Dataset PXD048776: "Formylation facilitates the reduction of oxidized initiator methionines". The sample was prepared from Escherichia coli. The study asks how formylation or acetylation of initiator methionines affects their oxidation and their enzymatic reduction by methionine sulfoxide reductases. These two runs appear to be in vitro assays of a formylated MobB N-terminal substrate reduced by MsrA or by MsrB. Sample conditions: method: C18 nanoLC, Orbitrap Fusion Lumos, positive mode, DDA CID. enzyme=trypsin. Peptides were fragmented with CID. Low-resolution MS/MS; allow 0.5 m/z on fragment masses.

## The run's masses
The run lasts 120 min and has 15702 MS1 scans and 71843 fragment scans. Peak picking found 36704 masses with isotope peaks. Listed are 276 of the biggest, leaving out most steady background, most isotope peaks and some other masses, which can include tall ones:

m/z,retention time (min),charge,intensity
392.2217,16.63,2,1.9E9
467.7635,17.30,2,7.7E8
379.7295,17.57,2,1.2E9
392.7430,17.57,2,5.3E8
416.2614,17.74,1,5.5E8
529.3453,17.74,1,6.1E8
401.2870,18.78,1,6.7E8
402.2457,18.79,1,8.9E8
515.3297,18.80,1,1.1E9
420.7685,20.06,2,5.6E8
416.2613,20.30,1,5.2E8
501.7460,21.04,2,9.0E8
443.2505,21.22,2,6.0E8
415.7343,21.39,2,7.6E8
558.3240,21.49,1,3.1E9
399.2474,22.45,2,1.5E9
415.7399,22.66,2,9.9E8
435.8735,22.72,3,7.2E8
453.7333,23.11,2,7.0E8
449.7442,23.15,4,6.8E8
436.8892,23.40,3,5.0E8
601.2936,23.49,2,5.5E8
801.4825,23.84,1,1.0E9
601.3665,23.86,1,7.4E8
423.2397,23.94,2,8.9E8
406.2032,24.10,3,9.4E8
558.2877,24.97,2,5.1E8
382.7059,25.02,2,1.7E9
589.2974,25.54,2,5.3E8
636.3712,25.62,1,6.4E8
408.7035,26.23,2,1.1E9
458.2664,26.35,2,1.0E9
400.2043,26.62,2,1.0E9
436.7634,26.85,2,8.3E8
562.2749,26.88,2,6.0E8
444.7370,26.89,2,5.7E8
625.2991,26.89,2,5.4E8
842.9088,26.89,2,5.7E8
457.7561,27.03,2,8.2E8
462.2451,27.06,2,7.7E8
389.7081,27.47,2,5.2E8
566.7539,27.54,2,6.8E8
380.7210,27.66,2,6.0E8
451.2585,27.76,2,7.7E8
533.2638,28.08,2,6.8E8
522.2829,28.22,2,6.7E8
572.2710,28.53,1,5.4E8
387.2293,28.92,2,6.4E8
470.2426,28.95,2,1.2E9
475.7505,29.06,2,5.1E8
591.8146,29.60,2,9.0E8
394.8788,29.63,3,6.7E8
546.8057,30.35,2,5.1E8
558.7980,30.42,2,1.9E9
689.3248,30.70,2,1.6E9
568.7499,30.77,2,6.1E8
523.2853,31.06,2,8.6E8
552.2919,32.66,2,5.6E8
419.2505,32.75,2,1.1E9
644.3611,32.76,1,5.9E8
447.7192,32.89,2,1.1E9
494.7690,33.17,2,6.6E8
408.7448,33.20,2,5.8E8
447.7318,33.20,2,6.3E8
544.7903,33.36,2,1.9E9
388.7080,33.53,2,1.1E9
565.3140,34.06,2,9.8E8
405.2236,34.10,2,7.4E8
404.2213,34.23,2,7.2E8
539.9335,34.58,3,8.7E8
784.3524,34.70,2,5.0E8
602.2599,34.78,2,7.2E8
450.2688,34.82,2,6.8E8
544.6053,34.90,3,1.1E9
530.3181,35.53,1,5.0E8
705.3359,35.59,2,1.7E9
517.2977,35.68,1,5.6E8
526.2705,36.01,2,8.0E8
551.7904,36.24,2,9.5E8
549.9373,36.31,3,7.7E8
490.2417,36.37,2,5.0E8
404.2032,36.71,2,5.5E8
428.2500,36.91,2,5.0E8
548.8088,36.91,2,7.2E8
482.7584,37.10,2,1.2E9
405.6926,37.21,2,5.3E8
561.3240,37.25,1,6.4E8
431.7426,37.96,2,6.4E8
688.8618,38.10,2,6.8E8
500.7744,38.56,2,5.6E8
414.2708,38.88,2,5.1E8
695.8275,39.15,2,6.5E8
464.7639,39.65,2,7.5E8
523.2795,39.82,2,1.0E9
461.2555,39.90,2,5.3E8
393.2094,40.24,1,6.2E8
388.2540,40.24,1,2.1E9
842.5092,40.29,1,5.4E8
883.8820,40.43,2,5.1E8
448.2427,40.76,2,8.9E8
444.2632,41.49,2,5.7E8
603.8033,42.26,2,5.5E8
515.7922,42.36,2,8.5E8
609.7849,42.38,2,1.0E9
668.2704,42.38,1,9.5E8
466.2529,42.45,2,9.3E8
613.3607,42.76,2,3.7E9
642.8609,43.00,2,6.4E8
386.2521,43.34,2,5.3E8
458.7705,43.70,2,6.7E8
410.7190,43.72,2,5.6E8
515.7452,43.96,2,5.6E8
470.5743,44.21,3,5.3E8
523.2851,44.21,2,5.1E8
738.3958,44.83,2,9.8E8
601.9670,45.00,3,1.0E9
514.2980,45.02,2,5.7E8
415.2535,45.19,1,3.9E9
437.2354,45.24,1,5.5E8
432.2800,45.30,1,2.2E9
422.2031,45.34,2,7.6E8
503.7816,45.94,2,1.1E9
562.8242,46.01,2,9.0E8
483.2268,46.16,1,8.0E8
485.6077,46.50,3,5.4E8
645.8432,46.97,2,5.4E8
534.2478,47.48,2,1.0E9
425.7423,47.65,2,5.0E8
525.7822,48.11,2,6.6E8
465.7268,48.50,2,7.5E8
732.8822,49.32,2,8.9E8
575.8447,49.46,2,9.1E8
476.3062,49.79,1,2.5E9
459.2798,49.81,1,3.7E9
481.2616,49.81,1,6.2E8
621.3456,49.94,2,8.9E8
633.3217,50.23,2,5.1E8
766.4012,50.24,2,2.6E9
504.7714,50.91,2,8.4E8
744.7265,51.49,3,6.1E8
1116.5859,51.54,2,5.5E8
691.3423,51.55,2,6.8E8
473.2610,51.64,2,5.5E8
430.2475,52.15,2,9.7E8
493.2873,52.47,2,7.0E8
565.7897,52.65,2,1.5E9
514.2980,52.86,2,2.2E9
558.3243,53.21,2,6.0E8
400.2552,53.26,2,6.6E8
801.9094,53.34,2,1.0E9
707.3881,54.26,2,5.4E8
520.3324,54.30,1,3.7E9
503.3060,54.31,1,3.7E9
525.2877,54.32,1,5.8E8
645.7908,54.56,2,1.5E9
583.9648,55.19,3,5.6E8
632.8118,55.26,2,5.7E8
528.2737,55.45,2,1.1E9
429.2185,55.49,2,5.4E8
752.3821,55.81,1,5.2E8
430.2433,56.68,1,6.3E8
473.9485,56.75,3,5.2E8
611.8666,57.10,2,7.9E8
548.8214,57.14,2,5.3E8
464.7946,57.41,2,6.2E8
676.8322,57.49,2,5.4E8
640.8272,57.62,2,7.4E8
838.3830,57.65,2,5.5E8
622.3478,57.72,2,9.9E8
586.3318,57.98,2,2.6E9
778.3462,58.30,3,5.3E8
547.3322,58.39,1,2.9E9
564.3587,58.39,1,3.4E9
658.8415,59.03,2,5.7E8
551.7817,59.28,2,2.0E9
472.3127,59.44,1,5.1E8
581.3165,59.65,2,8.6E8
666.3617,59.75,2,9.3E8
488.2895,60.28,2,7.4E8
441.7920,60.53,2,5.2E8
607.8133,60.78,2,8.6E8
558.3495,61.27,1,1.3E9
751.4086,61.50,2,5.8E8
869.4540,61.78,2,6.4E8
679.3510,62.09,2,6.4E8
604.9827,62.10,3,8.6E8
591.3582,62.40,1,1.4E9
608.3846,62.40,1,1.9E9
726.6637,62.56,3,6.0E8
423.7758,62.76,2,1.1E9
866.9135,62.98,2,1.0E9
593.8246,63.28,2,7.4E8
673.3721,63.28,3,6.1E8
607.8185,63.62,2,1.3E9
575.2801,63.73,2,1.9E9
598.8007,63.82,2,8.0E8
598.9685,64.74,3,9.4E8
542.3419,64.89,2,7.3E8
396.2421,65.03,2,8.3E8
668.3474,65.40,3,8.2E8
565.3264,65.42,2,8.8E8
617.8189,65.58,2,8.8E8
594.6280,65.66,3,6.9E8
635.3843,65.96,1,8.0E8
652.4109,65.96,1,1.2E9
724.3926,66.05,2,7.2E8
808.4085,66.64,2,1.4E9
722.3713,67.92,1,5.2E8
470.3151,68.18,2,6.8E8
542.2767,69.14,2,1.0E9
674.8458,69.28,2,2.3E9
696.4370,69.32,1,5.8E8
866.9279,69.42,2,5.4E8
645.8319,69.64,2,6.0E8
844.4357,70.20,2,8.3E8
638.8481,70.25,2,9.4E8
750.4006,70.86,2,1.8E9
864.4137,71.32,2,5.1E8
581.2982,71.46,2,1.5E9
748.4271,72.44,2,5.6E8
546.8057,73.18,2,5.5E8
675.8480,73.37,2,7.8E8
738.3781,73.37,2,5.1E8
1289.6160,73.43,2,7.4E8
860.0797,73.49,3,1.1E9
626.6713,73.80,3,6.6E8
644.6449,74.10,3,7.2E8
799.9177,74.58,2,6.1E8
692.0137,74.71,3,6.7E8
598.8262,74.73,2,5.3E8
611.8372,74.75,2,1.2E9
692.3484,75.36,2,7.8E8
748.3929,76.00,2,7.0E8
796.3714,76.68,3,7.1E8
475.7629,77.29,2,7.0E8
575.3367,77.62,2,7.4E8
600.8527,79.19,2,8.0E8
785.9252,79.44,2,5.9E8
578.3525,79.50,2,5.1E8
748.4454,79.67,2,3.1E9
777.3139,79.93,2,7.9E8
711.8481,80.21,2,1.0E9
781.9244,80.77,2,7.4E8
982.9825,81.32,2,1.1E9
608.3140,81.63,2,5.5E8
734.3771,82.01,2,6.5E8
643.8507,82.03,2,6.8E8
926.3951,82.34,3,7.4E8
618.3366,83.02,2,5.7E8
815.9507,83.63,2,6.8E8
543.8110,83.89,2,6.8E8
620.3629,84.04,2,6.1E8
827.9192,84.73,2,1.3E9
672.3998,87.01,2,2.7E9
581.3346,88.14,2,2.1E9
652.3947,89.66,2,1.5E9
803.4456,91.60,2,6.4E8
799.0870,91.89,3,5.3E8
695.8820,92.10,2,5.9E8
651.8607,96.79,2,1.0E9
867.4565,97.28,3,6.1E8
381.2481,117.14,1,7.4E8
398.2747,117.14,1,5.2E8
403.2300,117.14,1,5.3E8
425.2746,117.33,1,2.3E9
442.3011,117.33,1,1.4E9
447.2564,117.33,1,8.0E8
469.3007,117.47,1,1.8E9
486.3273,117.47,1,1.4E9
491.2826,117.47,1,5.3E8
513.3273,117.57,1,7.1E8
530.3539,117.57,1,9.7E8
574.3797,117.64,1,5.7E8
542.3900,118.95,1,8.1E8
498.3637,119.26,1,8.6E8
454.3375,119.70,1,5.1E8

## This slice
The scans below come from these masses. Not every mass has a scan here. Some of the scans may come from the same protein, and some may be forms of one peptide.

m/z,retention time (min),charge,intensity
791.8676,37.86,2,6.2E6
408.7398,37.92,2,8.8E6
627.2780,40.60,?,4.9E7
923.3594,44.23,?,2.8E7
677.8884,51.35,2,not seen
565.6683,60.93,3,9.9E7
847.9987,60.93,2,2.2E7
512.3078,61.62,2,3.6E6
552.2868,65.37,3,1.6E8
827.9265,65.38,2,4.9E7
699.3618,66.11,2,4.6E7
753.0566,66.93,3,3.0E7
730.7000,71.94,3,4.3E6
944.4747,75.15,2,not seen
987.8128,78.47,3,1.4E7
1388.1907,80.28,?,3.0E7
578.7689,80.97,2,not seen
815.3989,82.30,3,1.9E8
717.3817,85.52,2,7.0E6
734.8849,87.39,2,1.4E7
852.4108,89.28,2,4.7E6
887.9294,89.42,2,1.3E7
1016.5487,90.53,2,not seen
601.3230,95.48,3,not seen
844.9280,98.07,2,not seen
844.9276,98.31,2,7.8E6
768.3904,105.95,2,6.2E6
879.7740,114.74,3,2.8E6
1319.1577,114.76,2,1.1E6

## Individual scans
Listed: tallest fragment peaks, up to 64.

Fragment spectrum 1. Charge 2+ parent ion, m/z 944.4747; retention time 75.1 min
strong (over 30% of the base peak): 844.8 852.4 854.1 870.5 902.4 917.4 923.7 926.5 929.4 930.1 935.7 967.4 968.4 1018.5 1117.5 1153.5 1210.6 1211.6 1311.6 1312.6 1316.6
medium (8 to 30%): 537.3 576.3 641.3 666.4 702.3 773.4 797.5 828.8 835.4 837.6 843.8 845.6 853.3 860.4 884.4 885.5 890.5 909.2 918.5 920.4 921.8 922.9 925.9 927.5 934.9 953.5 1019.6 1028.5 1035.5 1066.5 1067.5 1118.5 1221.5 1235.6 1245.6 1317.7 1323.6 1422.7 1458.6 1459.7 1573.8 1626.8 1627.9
Ion assignments:
702.3 y6
773.4 y7 +A
860.4 y8 +S
917.4 y9 +G
1018.5 y10 +T
1117.5 y11 +V
1245.6 y12 +Q
1316.6 y13 +A
870.5 b8
1028.5 b10 +TG
1323.6 b13 +SAH
1422.7 b14 +V
797.5 b16++ +GN
854.1 b17++ +L
852.4 b8-H2O
953.5 b9-H2O
935.7 p-H2O++
853.3 b8-H2O iso1
918.5 y9 iso1
1019.6 y10 iso1
1118.5 y11 iso1
1317.7 y13 iso1
Rank 1: IDETIAQVTGSAHVGNLY
Assignment confidence: firm, 99%
Alternatives: none found

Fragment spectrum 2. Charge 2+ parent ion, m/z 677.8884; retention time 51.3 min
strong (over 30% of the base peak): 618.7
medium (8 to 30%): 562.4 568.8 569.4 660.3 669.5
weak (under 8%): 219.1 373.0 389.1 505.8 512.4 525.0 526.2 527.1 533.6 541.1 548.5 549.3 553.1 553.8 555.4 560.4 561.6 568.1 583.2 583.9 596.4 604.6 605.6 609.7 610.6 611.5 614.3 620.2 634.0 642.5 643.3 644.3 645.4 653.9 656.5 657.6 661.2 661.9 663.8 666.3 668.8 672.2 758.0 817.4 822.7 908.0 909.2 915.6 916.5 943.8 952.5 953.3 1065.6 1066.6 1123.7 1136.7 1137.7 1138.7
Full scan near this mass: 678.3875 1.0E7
Ion assignments:
561.6 y6
1065.6 b10
1136.7 b11 +A
618.7 b12++ +V
568.8 b5 or b11++
1066.6 b10 iso1
Rank 1: LLANRPESALAVT
Assignment confidence: firm, 98%
Alternatives: none found

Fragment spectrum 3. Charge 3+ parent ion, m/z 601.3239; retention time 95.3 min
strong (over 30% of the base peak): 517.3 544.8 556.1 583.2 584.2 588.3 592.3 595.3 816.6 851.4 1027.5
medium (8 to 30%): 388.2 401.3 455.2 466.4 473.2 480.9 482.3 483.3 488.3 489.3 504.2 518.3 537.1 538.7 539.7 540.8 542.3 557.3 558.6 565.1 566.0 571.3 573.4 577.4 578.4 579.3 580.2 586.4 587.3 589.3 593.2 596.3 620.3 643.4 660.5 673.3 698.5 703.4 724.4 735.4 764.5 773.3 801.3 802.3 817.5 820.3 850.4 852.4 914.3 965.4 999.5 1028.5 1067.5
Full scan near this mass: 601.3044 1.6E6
Ion assignments:
388.2 y3 +LQK
517.3 y4 +E
588.3 y5 +A
735.4 y6 +F
850.4 y7 +D
965.4 y8 +D
816.6 y14++
482.3 b5
724.4 b7 +IE
1067.5 b10 +LDD
643.4 b12++ +FA
764.5 b14++ +EL
571.3 y5-NH3
518.3 y4 iso1
589.3 y5 iso1
Rank 1: VAPTLIELDDFAELQK
Assignment confidence: firm, 99%
Alternatives: none found

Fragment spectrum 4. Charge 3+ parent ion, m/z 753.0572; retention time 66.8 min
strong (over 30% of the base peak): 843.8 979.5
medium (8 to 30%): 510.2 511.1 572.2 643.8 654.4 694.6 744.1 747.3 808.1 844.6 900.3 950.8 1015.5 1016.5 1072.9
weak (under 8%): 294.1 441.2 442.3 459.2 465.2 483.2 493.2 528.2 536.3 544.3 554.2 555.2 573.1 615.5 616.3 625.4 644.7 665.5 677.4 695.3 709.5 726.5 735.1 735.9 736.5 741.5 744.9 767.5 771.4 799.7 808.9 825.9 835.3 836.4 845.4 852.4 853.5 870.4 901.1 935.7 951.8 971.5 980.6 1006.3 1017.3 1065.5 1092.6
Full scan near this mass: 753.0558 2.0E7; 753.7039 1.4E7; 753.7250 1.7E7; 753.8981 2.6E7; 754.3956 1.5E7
Ion assignments:
835.3 y7
643.8 y12++
694.6 y13++ +T
744.1 y14++ +V
808.1 y15++ +Q
843.8 y16++ +A
900.3 y17++ +I
950.8 y18++ +T
1015.5 y19++ +E
1072.9 y20++ +D
459.2 b4
572.2 b5 +I
771.4 b7 +AQ
870.4 b8 +V
971.5 b9 +T
441.2 b4-H2O
554.2 b5-H2O
747.3 p-H2O+++
555.2 b5-H2O iso1
573.1 b5 iso1
836.4 y7 iso1
Rank 1: IDETIAQVTGSAHVGNLYVNR
Assignment confidence: firm, 99%
Alternatives: none found

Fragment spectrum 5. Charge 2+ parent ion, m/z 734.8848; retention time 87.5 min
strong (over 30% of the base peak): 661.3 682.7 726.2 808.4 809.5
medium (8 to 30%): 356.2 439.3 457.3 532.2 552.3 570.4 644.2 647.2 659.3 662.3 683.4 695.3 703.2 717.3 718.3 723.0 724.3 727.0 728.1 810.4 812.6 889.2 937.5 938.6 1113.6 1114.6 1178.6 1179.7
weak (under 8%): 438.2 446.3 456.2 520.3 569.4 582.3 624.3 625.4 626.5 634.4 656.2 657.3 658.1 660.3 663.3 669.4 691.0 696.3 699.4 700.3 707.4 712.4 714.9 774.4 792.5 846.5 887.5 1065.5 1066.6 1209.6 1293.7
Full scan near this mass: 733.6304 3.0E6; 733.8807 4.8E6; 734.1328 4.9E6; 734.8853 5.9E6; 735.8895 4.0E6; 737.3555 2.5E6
Ion assignments:
532.2 y5
661.3 y6 +E
774.4 y7 +I
887.5 y8 +L
1113.6 y10 +PE
356.2 b3 +NQL
582.3 b5 +PE
695.3 b6 +L
808.4 b7 +I
937.5 b8 +E
1065.5 b9 +Q
1178.6 b10 +I
644.2 y6-NH3
1209.6 y11-NH3
726.2 p-H2O++
Rank 1: NQLPELIEQINAS
Assignment confidence: firm, 99%
Alternatives: none found

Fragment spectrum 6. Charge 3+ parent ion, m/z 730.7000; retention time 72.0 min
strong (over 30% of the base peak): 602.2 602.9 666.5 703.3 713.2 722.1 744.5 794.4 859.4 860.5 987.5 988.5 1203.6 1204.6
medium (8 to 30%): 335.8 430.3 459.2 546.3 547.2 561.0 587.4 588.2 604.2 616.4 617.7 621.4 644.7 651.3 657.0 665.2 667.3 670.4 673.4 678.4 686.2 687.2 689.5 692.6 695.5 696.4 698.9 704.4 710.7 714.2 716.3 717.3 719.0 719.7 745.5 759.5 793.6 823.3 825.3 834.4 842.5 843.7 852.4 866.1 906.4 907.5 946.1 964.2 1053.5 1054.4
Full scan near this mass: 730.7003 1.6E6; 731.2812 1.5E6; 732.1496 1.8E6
Ion assignments:
459.2 y5
546.3 y6 +S
716.3 y8 +GL
1203.6 y13
602.2 y13++
666.5 y14++ +Q
744.5 y16++ +GV
843.7 y18++ +VV
907.5 y20++ +GA
604.2 b6
703.3 b7 +V
859.4 b9 +GV
987.5 b10 +Q
616.4 b12++ +PF
673.4 b14++ +GG
547.2 y6 iso1
704.4 b7 iso1
988.5 b10 iso1
1204.6 y13 iso1
Rank 1: NM[Dioxidation]VGAVVGVQPFGGEGLSGTGPK
Assignment confidence: speculative, 35%
Alternatives: other - fair, 65%

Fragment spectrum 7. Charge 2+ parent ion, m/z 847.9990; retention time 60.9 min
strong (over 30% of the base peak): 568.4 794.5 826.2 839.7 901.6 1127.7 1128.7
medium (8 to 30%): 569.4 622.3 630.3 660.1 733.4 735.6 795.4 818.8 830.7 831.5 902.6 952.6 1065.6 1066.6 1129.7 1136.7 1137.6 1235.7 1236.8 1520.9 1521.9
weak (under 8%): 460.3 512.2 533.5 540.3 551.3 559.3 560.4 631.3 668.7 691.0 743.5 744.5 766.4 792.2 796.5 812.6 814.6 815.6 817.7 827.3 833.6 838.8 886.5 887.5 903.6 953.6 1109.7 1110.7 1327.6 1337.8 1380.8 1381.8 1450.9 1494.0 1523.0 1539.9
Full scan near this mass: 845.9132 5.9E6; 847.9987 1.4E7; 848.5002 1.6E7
Relative to scan 2, the neutral mass is about 340.22 Da heavier. Recurring here: scan 2's b10 and b11. Shifted by that mass: scan 2's y6 to 901.6 (y9 here).
Ion assignments:
460.3 y4
559.3 y5 +V
630.3 y6 +A
743.5 y7 +L
814.6 y8 +A
901.6 y9 +S
1127.7 y11 +PE
568.4 b5
794.5 b7 +PE
952.6 b9 +SA
1065.6 b10 +L
1136.7 b11 +A
1235.7 b12 +V
1520.9 b15 +TLA
1109.7 y11-H2O
1380.8 y13-NH3
1450.9 y14-H2O
551.3 b5-NH3
540.3 a5
766.4 a7
569.4 b5 iso1
631.3 y6 iso1
795.4 b7 iso1
902.6 y9 iso1
953.6 b9 iso1
1066.6 b10 iso1
1128.7 y11 iso1
1137.6 b11 iso1
1236.8 b12 iso1
1381.8 y13-NH3 iso1
1521.9 b15 iso1
Rank 1: LLANRPESALAVTLAR
Assignment confidence: firm, 99%
Alternatives: none found

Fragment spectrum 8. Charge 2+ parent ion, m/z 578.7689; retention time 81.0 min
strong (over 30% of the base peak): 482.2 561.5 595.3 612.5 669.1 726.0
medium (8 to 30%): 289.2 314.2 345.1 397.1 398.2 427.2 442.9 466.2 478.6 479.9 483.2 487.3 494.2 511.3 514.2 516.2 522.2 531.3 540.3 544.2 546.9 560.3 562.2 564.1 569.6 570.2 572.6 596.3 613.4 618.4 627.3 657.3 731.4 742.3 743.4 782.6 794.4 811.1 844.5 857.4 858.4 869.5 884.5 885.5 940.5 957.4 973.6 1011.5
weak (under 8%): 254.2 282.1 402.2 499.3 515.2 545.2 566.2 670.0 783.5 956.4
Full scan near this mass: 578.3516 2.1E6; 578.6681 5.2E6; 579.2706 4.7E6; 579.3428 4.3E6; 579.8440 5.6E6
Ion assignments:
345.1 y2 +YY
482.2 y3 +H
595.3 y4 +L
742.3 y5 +F
857.4 y6 +D
956.4 y7 +V
514.2 y8++ +A
282.1 b3-H2O
397.1 b4-H2O
544.2 b5-H2O
657.3 b6-H2O
794.4 b7-H2O
957.4 b8-H2O
483.2 y3 iso1
545.2 b5-H2O iso1
596.3 y4 iso1
743.4 y5 iso1
858.4 y6 iso1
Rank 1: EAVDFLHYY
Assignment confidence: firm, 99%
Alternatives: none found

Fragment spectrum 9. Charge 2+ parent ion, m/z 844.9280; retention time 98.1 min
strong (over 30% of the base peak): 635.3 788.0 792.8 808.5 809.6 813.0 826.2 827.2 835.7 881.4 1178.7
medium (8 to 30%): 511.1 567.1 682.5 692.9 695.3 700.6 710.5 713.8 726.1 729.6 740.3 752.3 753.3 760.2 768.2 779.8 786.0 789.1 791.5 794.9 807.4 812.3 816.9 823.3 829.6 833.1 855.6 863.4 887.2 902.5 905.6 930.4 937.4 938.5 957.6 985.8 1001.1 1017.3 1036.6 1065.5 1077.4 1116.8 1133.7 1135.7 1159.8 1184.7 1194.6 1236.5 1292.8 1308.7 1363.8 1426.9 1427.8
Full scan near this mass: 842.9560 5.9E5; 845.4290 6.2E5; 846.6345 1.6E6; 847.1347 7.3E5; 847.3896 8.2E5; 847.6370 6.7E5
Against scan 5, the neutral mass is about 220.09 Da heavier. The peaks in common include that scan's b6, b7, b8, b9 and b10. Moved by the same mass: that scan's y5 to 752.3 (y7 here), y6 to 881.4 (y8 here).
Ion assignments:
511.1 y5
752.3 y7 +QI
881.4 y8 +E
1236.5 y11 +ELI
695.3 b6
808.5 b7 +I
937.4 b8 +E
1065.5 b9 +Q
1178.7 b10 +I
1292.8 b11 +N
1363.8 b12 +A
791.5 b7-NH3
835.7 p-H2O++
809.6 b7 iso1
Rank 1: NQLPELIEQINASGY
Assignment confidence: firm, 99%
Alternatives: none found

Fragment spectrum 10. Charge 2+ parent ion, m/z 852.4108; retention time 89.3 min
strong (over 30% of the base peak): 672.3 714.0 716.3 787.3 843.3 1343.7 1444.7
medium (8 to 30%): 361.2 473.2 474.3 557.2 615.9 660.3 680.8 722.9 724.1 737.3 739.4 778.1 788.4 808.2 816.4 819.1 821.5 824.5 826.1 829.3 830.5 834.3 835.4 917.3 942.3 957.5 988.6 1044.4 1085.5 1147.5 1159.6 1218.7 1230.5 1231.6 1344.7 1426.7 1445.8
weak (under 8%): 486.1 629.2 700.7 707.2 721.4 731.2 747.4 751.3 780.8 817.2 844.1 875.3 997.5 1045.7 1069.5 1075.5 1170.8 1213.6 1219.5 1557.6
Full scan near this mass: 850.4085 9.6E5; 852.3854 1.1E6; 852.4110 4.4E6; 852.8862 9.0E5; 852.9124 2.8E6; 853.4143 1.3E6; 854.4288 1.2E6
Ion assignments:
361.2 y3 +TQL
474.3 y4 +L
660.3 y6 +DA
917.3 y8 +EQ
1147.5 y10 +DD
1218.7 y11 +A
486.1 b4
557.2 b5 +A
672.3 b6 +D
787.3 b7 +D
1044.4 b9 +EQ
1159.6 b10 +D
1230.5 b11 +A
1343.7 b12 +L
1444.7 b13 +T
1213.6 b11-NH3
1426.7 b13-H2O
843.3 p-H2O++
1219.5 y11 iso1
1231.6 b11 iso1
1344.7 b12 iso1
1445.8 b13 iso1
Rank 1: VLC[Carbamidomethyl]IADDEQDALTQL
Assignment confidence: firm, 99%
Alternatives: none found

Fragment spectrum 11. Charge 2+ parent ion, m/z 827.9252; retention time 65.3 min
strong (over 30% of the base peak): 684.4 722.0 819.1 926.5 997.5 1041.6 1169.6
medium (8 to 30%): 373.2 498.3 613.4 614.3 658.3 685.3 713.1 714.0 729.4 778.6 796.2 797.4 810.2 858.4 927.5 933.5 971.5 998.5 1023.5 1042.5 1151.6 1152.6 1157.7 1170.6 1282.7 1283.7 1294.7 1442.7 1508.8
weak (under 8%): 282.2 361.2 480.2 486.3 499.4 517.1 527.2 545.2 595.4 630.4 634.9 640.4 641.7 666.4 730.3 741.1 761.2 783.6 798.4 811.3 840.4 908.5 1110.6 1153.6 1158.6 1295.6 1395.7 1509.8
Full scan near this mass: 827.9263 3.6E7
Ion assignments:
361.2 y3 +TLK
498.3 y4 +H
613.4 y5 +D
684.4 y6 +A
797.4 y7 +I
926.5 y8 +E
1041.6 y9 +D
1169.6 y10 +Q
1282.7 y11 +L
1442.7 y12 +C[Carbamidomethyl]
722.0 y12++
778.6 y13++ +L
373.2 b3 +VLC[Carbamidomethyl]
486.3 b4 +L
614.3 b5 +Q
729.4 b6 +D
858.4 b7 +E
971.5 b8 +I
1294.7 b11 +ADH
1395.7 b12 +T
1508.8 b13 +L
480.2 y4-H2O
595.4 y5-H2O
666.4 y6-H2O
908.5 y8-H2O
1023.5 y9-H2O
1151.6 y10-H2O
1152.6 y10-NH3
840.4 b7-H2O
819.1 p-H2O++
499.4 y4 iso1
685.3 y6 iso1
730.3 b6 iso1
798.4 y7 iso1
927.5 y8 iso1
1153.6 y10-NH3 iso1
1170.6 y10 iso1
1283.7 y11 iso1
1295.6 b11 iso1
1509.8 b13 iso1
Rank 1: VLC[Carbamidomethyl]LQDEIADHTLK
Assignment confidence: firm, 99%
Alternatives: none found

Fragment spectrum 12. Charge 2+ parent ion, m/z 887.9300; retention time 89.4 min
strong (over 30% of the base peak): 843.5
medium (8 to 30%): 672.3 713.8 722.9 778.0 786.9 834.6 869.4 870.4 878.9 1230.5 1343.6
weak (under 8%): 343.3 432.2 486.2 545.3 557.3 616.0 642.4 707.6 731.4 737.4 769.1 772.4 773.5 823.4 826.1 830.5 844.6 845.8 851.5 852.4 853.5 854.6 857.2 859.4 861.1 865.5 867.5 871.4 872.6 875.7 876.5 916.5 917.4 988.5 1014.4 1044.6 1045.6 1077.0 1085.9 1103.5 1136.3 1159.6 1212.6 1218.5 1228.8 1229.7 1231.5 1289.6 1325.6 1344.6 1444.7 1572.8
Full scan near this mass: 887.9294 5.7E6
Relative to scan 10, this peptide measures about 71.04 Da heavier. The peaks in common include scan 10's b4, b5, b6, b9, b10, b11, b12 and b13. Moved by the same mass: that scan's y3 to 432.2 (y4 here), y4 to 545.3 (y5 here), y6 to 731.4 (y7 here), y8 to 988.5 (y9 here), y10 to 1218.5 (y11 here).
Ion assignments:
432.2 y4
545.3 y5 +L
731.4 y7 +DA
859.4 y8 +Q
988.5 y9 +E
1103.5 y10 +D
1218.5 y11 +D
1289.6 y12 +A
486.2 b4
557.3 b5 +A
672.3 b6 +D
916.5 b8 +DE
1044.6 b9 +Q
1159.6 b10 +D
1230.5 b11 +A
1343.6 b12 +L
1444.7 b13 +T
1572.8 b14 +Q
843.5 b15++ +L
1212.6 b11-H2O
1325.6 b12-H2O
878.9 p-H2O++
917.4 b8 iso1
1045.6 b9 iso1
1231.5 b11 iso1
1344.6 b12 iso1
Rank 1: VLC[Carbamidomethyl]IADDEQDALTQLA
Assignment confidence: firm, 99%
Alternatives: none found

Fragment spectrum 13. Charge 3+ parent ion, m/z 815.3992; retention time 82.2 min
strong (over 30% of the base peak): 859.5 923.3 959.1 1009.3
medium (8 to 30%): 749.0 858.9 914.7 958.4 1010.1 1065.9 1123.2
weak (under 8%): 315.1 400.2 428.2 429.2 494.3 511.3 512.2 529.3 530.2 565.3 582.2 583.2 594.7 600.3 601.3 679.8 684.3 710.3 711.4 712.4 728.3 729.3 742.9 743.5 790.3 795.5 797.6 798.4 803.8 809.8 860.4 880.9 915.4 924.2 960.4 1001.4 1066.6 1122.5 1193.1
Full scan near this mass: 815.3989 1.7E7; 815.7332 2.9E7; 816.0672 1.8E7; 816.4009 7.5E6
Ion assignments:
858.9 y15++
923.3 y16++ +Q
958.4 y17++ +A
1009.3 y18++ +T
1065.9 y19++ +I
1122.5 y20++ +N
749.0 y20+++
428.2 b4
529.3 b5 +T
728.3 b7 +AQ
512.2 b5-NH3
582.2 b6-H2O
711.4 b7-NH3
400.2 a4
429.2 b4 iso1
530.2 b5 iso1
712.4 b7-NH3 iso1
729.3 b7 iso1
Rank 1: AENITAQPFDAVIFHGDSDQLR
Assignment confidence: good, 90%
Alternatives: none found

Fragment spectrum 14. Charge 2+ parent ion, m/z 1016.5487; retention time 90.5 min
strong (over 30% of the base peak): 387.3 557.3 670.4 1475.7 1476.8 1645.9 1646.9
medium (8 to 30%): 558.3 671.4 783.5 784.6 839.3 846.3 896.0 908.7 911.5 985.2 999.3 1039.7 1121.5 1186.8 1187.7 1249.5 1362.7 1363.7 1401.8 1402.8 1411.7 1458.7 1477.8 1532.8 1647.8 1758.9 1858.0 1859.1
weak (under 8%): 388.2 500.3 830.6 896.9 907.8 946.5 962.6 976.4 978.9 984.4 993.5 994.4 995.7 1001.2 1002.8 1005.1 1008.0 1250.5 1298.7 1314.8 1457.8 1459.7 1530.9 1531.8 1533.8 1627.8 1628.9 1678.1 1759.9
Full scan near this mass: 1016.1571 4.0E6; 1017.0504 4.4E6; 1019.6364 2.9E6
Ion assignments:
387.3 y3 +LVR
500.3 y4 +I
557.3 y5 +G
670.4 y6 +I
783.5 y7 +L
911.5 y8 +Q
1039.7 y9 +Q
1186.8 y10 +M[Oxidation]
1314.8 y11 +Q
1401.8 y12 +S
1530.9 y13 +E
839.3 y14++ +M[Oxidation]
896.0 y15++ +L
846.3 b8
993.5 b9 +M[Oxidation]
1121.5 b10 +Q
1249.5 b11 +Q
1362.7 b12 +L
1475.7 b13 +I
1532.8 b14 +G
1645.9 b15 +I
1758.9 b16 +L
1858.0 b17 +V
830.6 y14-H2O++
976.4 b9-NH3
1457.8 b13-H2O
1458.7 b13-NH3
1627.8 b15-H2O
388.2 y3 iso1
558.3 y5 iso1
671.4 y6 iso1
784.6 y7 iso1
1187.7 y10 iso1
1250.5 b11 iso1
1363.7 b12 iso1
1402.8 y12 iso1
1459.7 b13-NH3 iso1
1476.8 b13 iso1
1531.8 y13 iso1
1533.8 b14 iso1
1646.9 b15 iso1
1759.9 b16 iso1
1859.1 b17 iso1
Rank 1: AAVLM[Oxidation]ESQM[Oxidation]QQLIGILVR
Assignment confidence: firm, 99%
Alternatives: none found

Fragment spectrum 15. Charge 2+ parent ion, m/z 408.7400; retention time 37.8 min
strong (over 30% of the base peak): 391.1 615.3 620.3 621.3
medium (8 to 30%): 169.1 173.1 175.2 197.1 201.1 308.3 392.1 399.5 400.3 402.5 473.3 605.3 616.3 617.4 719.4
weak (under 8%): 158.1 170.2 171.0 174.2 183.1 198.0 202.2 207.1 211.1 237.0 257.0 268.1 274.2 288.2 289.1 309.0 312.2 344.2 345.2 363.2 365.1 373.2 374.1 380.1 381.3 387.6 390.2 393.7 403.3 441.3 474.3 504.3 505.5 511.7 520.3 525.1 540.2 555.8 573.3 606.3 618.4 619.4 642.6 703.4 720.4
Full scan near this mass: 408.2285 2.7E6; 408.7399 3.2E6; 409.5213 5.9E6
Ion assignments:
175.2 y1 +R
274.2 y2 +V
345.2 y3 +A
473.3 y4 +Q
620.3 y5 +F
719.4 y6 +V
197.1 b2 +PV
344.2 b3 +F
169.1 a2
474.3 y4 iso1
621.3 y5 iso1
720.4 y6 iso1
Rank 1: PVFQAVR
Assignment confidence: firm, 99%
Alternatives: none found

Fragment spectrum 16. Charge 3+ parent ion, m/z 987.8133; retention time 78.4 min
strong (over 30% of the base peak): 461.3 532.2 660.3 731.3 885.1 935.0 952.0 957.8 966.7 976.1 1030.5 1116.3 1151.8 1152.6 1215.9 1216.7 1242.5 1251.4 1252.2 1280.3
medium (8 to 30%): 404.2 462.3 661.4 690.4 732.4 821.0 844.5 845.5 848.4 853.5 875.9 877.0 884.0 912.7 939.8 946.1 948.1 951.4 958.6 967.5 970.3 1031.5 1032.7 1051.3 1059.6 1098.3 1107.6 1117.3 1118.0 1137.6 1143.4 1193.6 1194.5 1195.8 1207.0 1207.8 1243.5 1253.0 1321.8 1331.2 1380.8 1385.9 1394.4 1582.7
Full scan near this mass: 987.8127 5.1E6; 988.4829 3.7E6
Ion assignments:
404.2 y3 +TQR
461.3 y4 +G
532.2 y5 +A
660.3 y6 +Q
731.3 y7 +A
844.5 y8 +L
1030.5 y10 +GE
1193.6 y11 +Y
1582.7 y14 +C[Carbamidomethyl]TQ
848.4 y15++ +L
884.0 y16++ +A
948.1 y17++ +Q
1118.0 y20++ +PEL
1195.8 y21++ +R
690.4 b12++
821.0 b14++ +C[Carbamidomethyl]T
885.1 b15++ +Q
966.7 b16++ +Y
1059.6 b18++ +GE
1116.3 b19++ +L
1151.8 b20++ +A
1215.9 b21++ +Q
1251.4 b22++ +A
1394.4 b25++ +GTQ
462.3 y4 iso1
661.4 y6 iso1
732.4 y7 iso1
845.5 y8 iso1
1031.5 y10 iso1
Rank 1: EWAANRPELQALC[Carbamidomethyl]TQYGELAQAGTQR
Assignment confidence: firm, 99%
Alternatives: none found

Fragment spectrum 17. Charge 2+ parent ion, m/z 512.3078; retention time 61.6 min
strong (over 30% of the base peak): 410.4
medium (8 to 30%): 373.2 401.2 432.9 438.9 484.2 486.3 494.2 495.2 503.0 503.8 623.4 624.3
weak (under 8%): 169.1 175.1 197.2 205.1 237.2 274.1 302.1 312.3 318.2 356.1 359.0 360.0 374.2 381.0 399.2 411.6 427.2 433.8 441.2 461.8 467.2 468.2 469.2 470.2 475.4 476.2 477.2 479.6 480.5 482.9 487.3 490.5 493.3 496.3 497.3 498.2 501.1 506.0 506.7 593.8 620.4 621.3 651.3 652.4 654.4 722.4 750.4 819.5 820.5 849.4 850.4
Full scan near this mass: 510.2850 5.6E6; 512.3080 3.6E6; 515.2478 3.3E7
Ion assignments:
175.1 y1 +R
373.2 y3 +VV
623.4 y5 +LH
819.5 y7 +PV
410.4 y7++
438.9 y8++ +G
205.1 b2 +FG
302.1 b3 +P
401.2 b4 +V
651.3 b6 +LH
750.4 b7 +V
849.4 b8 +V
493.3 y4-NH3
486.3 a5
503.0 p-H2O++
374.2 y3 iso1
624.3 y5 iso1
652.4 b6 iso1
820.5 y7 iso1
850.4 b8 iso1
Rank 1: FGPVLHVVR
Assignment confidence: firm, 99%
Alternatives: none found

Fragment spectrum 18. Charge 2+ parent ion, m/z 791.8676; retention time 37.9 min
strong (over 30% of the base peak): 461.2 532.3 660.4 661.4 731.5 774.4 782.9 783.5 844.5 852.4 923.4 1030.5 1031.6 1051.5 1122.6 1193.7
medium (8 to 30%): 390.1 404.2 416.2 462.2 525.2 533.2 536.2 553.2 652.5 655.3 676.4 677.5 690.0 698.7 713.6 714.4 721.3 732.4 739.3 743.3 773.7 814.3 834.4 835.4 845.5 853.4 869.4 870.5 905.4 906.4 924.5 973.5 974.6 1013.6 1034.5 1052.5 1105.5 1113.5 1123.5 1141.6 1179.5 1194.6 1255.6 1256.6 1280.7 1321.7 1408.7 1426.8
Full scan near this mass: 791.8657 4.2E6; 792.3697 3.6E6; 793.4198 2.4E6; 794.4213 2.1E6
Relative to scan 16, the neutral mass is about 1378.70 Da lighter. The peaks in common include scan 16's y3, y4, y5, y6, y7, y8, y10 and y11.
Ion assignments:
404.2 y3 +TQR
461.2 y4 +G
532.3 y5 +A
660.4 y6 +Q
731.5 y7 +A
844.5 y8 +L
973.5 y9 +E
1030.5 y10 +G
1193.7 y11 +Y
1321.7 y12 +Q
390.1 b3 +C[Carbamidomethyl]TQ
553.2 b4 +Y
739.3 b6 +GE
852.4 b7 +L
923.4 b8 +A
1051.5 b9 +Q
1122.6 b10 +A
1179.5 b11 +G
1280.7 b12 +T
1408.7 b13 +Q
714.4 y7-NH3
536.2 b4-NH3
721.3 b6-H2O
834.4 b7-H2O
835.4 b7-NH3
905.4 b8-H2O
1034.5 b9-NH3
1105.5 b10-NH3
525.2 a4
782.9 p-H2O++
462.2 y4 iso1
533.2 y5 iso1
661.4 y6 iso1
732.4 y7 iso1
845.5 y8 iso1
853.4 b7 iso1
924.5 b8 iso1
974.6 y9 iso1
1031.6 y10 iso1
1052.5 b9 iso1
1123.5 b10 iso1
1194.6 y11 iso1
Rank 1: C[Carbamidomethyl]TQYGELAQAGTQR
Assignment confidence: firm, 99%
Alternatives: none found

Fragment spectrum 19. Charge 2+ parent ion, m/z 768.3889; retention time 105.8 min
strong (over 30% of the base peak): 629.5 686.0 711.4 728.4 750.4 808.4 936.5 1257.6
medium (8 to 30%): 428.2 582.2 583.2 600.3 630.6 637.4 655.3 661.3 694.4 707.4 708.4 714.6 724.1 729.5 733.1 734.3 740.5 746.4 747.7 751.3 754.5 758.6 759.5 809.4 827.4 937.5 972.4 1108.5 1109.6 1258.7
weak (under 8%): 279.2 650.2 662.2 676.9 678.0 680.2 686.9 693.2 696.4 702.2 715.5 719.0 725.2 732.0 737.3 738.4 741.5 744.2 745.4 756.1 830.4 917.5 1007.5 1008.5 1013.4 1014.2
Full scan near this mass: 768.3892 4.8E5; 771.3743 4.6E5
Ion assignments:
279.2 y2 +IF
711.4 y6
808.4 y7 +P
936.5 y8 +Q
1007.5 y9 +A
1108.5 y10 +T
428.2 b4
600.3 b6 +TA
728.4 b7 +Q
972.4 b9 +PF
1257.6 b12 +DAV
694.4 y6-NH3
583.2 b6-NH3
759.5 p-H2O++
729.5 b7 iso1
809.4 y7 iso1
937.5 y8 iso1
1109.6 y10 iso1
1258.7 b12 iso1
Rank 1: AENITAQPFDAVIF
Assignment confidence: firm, 99%
Alternatives: none found

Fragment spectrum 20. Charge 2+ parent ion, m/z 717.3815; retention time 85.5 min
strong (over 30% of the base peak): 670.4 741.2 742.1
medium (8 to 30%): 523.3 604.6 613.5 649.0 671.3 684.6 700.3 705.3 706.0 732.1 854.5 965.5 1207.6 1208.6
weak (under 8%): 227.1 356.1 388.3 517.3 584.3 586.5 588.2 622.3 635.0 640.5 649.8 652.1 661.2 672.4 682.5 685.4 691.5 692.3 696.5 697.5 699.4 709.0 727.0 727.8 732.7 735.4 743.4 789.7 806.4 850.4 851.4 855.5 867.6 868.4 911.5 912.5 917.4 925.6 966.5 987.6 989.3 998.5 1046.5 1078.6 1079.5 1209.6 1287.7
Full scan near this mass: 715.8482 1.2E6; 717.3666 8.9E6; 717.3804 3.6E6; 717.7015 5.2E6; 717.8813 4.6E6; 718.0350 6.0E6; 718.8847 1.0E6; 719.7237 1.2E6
Compared with scan 3, this peptide measures about 368.20 Da lighter. The peaks in common include scan 3's y3, y4, y5, y6, y7 and y8. Shifted by that mass: scan 3's b10 to 699.4 (b6 here).
Ion assignments:
388.3 y3 +LQK
517.3 y4 +E
588.2 y5 +A
735.4 y6 +F
850.4 y7 +D
965.5 y8 +D
1078.6 y9 +L
1207.6 y10 +E
604.6 y10++
227.1 b2 +LI
584.3 b5 +ELD
699.4 b6 +D
917.4 b8 +FA
1046.5 b9 +E
1287.7 b11 +LQ
Rank 1: LIELDDFAELQK
Assignment confidence: good, 90%
Alternatives: none found

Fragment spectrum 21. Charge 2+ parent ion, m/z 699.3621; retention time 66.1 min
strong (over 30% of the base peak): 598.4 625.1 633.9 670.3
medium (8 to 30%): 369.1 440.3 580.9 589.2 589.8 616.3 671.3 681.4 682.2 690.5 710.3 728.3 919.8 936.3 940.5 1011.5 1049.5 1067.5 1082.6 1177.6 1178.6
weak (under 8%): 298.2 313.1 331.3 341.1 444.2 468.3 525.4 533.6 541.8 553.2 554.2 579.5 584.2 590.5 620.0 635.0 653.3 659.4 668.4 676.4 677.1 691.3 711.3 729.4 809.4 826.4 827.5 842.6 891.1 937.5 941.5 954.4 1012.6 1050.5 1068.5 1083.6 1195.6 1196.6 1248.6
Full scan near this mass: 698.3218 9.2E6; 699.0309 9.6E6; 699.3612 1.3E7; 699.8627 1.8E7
Ion assignments:
331.3 y3 +QAL
444.2 y4 +L
670.3 y6 +PE
826.4 y7 +R
940.5 y8 +N
1011.5 y9 +A
1082.6 y10 +A
541.8 y10++
728.3 b6
954.4 b8 +PE
1067.5 b9 +L
1195.6 b10 +Q
598.4 b10++
633.9 b11++ +A
313.1 y3-H2O
653.3 y6-NH3
809.4 y7-NH3
298.2 b2-H2O
369.1 b3-H2O
440.3 b4-H2O
554.2 b5-H2O
710.3 b6-H2O
936.3 b8-H2O
1049.5 b9-H2O
1177.6 b10-H2O
1248.6 b11-H2O
690.5 p-H2O++
671.3 y6 iso1
729.4 b6 iso1
827.5 y7 iso1
941.5 y8 iso1
1012.6 y9 iso1
1068.5 b9 iso1
1083.6 y10 iso1
1196.6 b10 iso1
Rank 1: EWAANRPELQAL
Assignment confidence: firm, 99%
Alternatives: none found

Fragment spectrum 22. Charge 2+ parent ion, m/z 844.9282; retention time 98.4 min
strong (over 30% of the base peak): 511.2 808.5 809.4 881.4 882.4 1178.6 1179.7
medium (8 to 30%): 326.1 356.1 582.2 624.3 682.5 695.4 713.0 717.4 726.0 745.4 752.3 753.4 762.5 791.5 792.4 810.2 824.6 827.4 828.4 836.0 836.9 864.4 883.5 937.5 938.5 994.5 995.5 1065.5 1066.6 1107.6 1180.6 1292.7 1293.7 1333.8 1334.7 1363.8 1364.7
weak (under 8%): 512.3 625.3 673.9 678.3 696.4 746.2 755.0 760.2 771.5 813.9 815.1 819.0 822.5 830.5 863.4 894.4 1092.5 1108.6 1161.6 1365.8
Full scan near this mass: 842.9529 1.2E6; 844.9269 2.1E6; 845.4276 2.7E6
Same precursor as scan 9 and at about the same time. Recurring here: scan 9's b8, b9, b10, b11, b12, y5, y7 and y8.
Ion assignments:
326.1 y3 +SGY
511.2 y5 +NA
624.3 y6 +I
752.3 y7 +Q
881.4 y8 +E
994.5 y9 +I
1107.6 y10 +L
1333.8 y12 +PE
356.1 b3 +NQL
582.2 b5 +PE
695.4 b6 +L
808.5 b7 +I
937.5 b8 +E
1065.5 b9 +Q
1178.6 b10 +I
1292.7 b11 +N
1363.8 b12 +A
863.4 y8-H2O
864.4 y8-NH3
678.3 b6-NH3
791.5 b7-NH3
1161.6 b10-NH3
836.0 p-H2O++
512.3 y5 iso1
625.3 y6 iso1
696.4 b6 iso1
792.4 b7-NH3 iso1
809.4 b7 iso1
882.4 y8 iso1
938.5 b8 iso1
995.5 y9 iso1
1066.6 b9 iso1
1108.6 y10 iso1
1293.7 b11 iso1
1334.7 y12 iso1
1364.7 b12 iso1
Rank 1: NQLPELIEQINASGY
Assignment confidence: firm, 99%
Alternatives: none found

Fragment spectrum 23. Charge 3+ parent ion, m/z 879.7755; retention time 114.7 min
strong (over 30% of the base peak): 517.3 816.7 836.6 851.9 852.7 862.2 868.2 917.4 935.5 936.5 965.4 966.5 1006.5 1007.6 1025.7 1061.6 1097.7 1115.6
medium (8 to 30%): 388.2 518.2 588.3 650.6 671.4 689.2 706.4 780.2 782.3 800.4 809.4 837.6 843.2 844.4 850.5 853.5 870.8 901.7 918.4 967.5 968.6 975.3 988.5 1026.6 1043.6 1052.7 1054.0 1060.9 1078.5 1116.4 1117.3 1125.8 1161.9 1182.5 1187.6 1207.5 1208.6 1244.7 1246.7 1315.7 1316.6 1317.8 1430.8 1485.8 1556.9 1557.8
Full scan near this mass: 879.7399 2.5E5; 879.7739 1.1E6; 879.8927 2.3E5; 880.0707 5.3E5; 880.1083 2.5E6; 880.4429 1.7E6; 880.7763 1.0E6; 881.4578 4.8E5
Relative to scan 3, this peptide measures about 835.35 Da heavier. Recurring here: scan 3's y3, y4, y5, y7, y8 and y14++. Shifted by that mass, divided by the ion's charge: scan 3's b5 to 1317.8 (b12 here), b12++ to 1060.9 (b19++ here).
Ion assignments:
388.2 y3 +LQK
517.3 y4 +E
588.3 y5 +A
850.5 y7 +DF
965.4 y8 +D
1078.5 y9 +L
1207.5 y10 +E
816.7 y14++
851.9 y15++ +A
901.7 y16++ +V
975.3 y17++ +F
1054.0 y19++ +GT
1097.7 y20++ +S
1161.9 y21++ +Q
689.2 b6
935.5 b8 +FV
1006.5 b9 +A
1317.8 b12 +PTL
1430.8 b13 +I
1060.9 b19++
1125.8 b20++ +E
917.4 b8-H2O
988.5 b9-H2O
1025.7 y18++ or b18++
518.2 y4 iso1
936.5 b8 iso1
1007.6 b9 iso1
1208.6 y10 iso1
Rank 1: EWQSGTFVAPTLIELDDFAELQK
Assignment confidence: firm, 99%
Alternatives: none found

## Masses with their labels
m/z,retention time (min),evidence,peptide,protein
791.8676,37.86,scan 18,C[Carbamidomethyl]TQYGELAQAGTQR,putA
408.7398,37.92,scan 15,PVFQAVR,putA
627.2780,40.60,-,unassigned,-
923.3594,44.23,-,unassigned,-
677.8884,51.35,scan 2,LLANRPESALAVT,putA
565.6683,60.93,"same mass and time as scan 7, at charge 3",LLANRPESALAVTLAR,putA
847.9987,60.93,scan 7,LLANRPESALAVTLAR,putA
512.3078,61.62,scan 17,FGPVLHVVR,putA
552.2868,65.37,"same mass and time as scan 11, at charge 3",VLC[Carbamidomethyl]LQDEIADHTLK,putA
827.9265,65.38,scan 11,VLC[Carbamidomethyl]LQDEIADHTLK,putA
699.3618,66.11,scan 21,EWAANRPELQAL,putA
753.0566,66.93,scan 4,IDETIAQVTGSAHVGNLYVNR,putA
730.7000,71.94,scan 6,NM[Dioxidation]VGAVVGVQPFGGEGLSGTGPK (only a guess),"putA, if the peptide is right"
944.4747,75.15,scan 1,IDETIAQVTGSAHVGNLY,putA
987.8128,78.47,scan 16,EWAANRPELQALC[Carbamidomethyl]TQYGELAQAGTQR,putA
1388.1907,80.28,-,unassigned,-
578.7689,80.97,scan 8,EAVDFLHYY,putA
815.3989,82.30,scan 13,AENITAQPFDAVIFHGDSDQLR,putA
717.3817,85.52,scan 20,LIELDDFAELQK,putA
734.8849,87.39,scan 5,NQLPELIEQINAS,putA
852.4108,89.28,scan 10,VLC[Carbamidomethyl]IADDEQDALTQL,putA
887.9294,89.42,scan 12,VLC[Carbamidomethyl]IADDEQDALTQLA,putA
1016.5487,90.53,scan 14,AAVLM[Oxidation]ESQM[Oxidation]QQLIGILVR,putA
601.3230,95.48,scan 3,VAPTLIELDDFAELQK,putA
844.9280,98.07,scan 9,NQLPELIEQINASGY,putA
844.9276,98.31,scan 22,NQLPELIEQINASGY,putA
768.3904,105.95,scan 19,AENITAQPFDAVIF,putA
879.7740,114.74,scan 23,EWQSGTFVAPTLIELDDFAELQK,putA
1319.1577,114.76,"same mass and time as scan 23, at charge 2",EWQSGTFVAPTLIELDDFAELQK,putA

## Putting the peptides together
- Scans 1, 2, 3, 4, 5, 7, 8, 9, 10, 11, 12, 13, 14, 15, 16, 17, 18, 19, 20, 21, 22 and 23: 21 peptides of Bifunctional protein PutA (putA, P09546). These scans cover residues 713-730, 745-753, 922-935, 981-987, 995-1017, 1020-1028, 1032-1046, 1056-1076, 1109-1124, 1148-1173, 1193-1208 and 1245-1266 of its 1320 residues. Scan 6 may belong here too.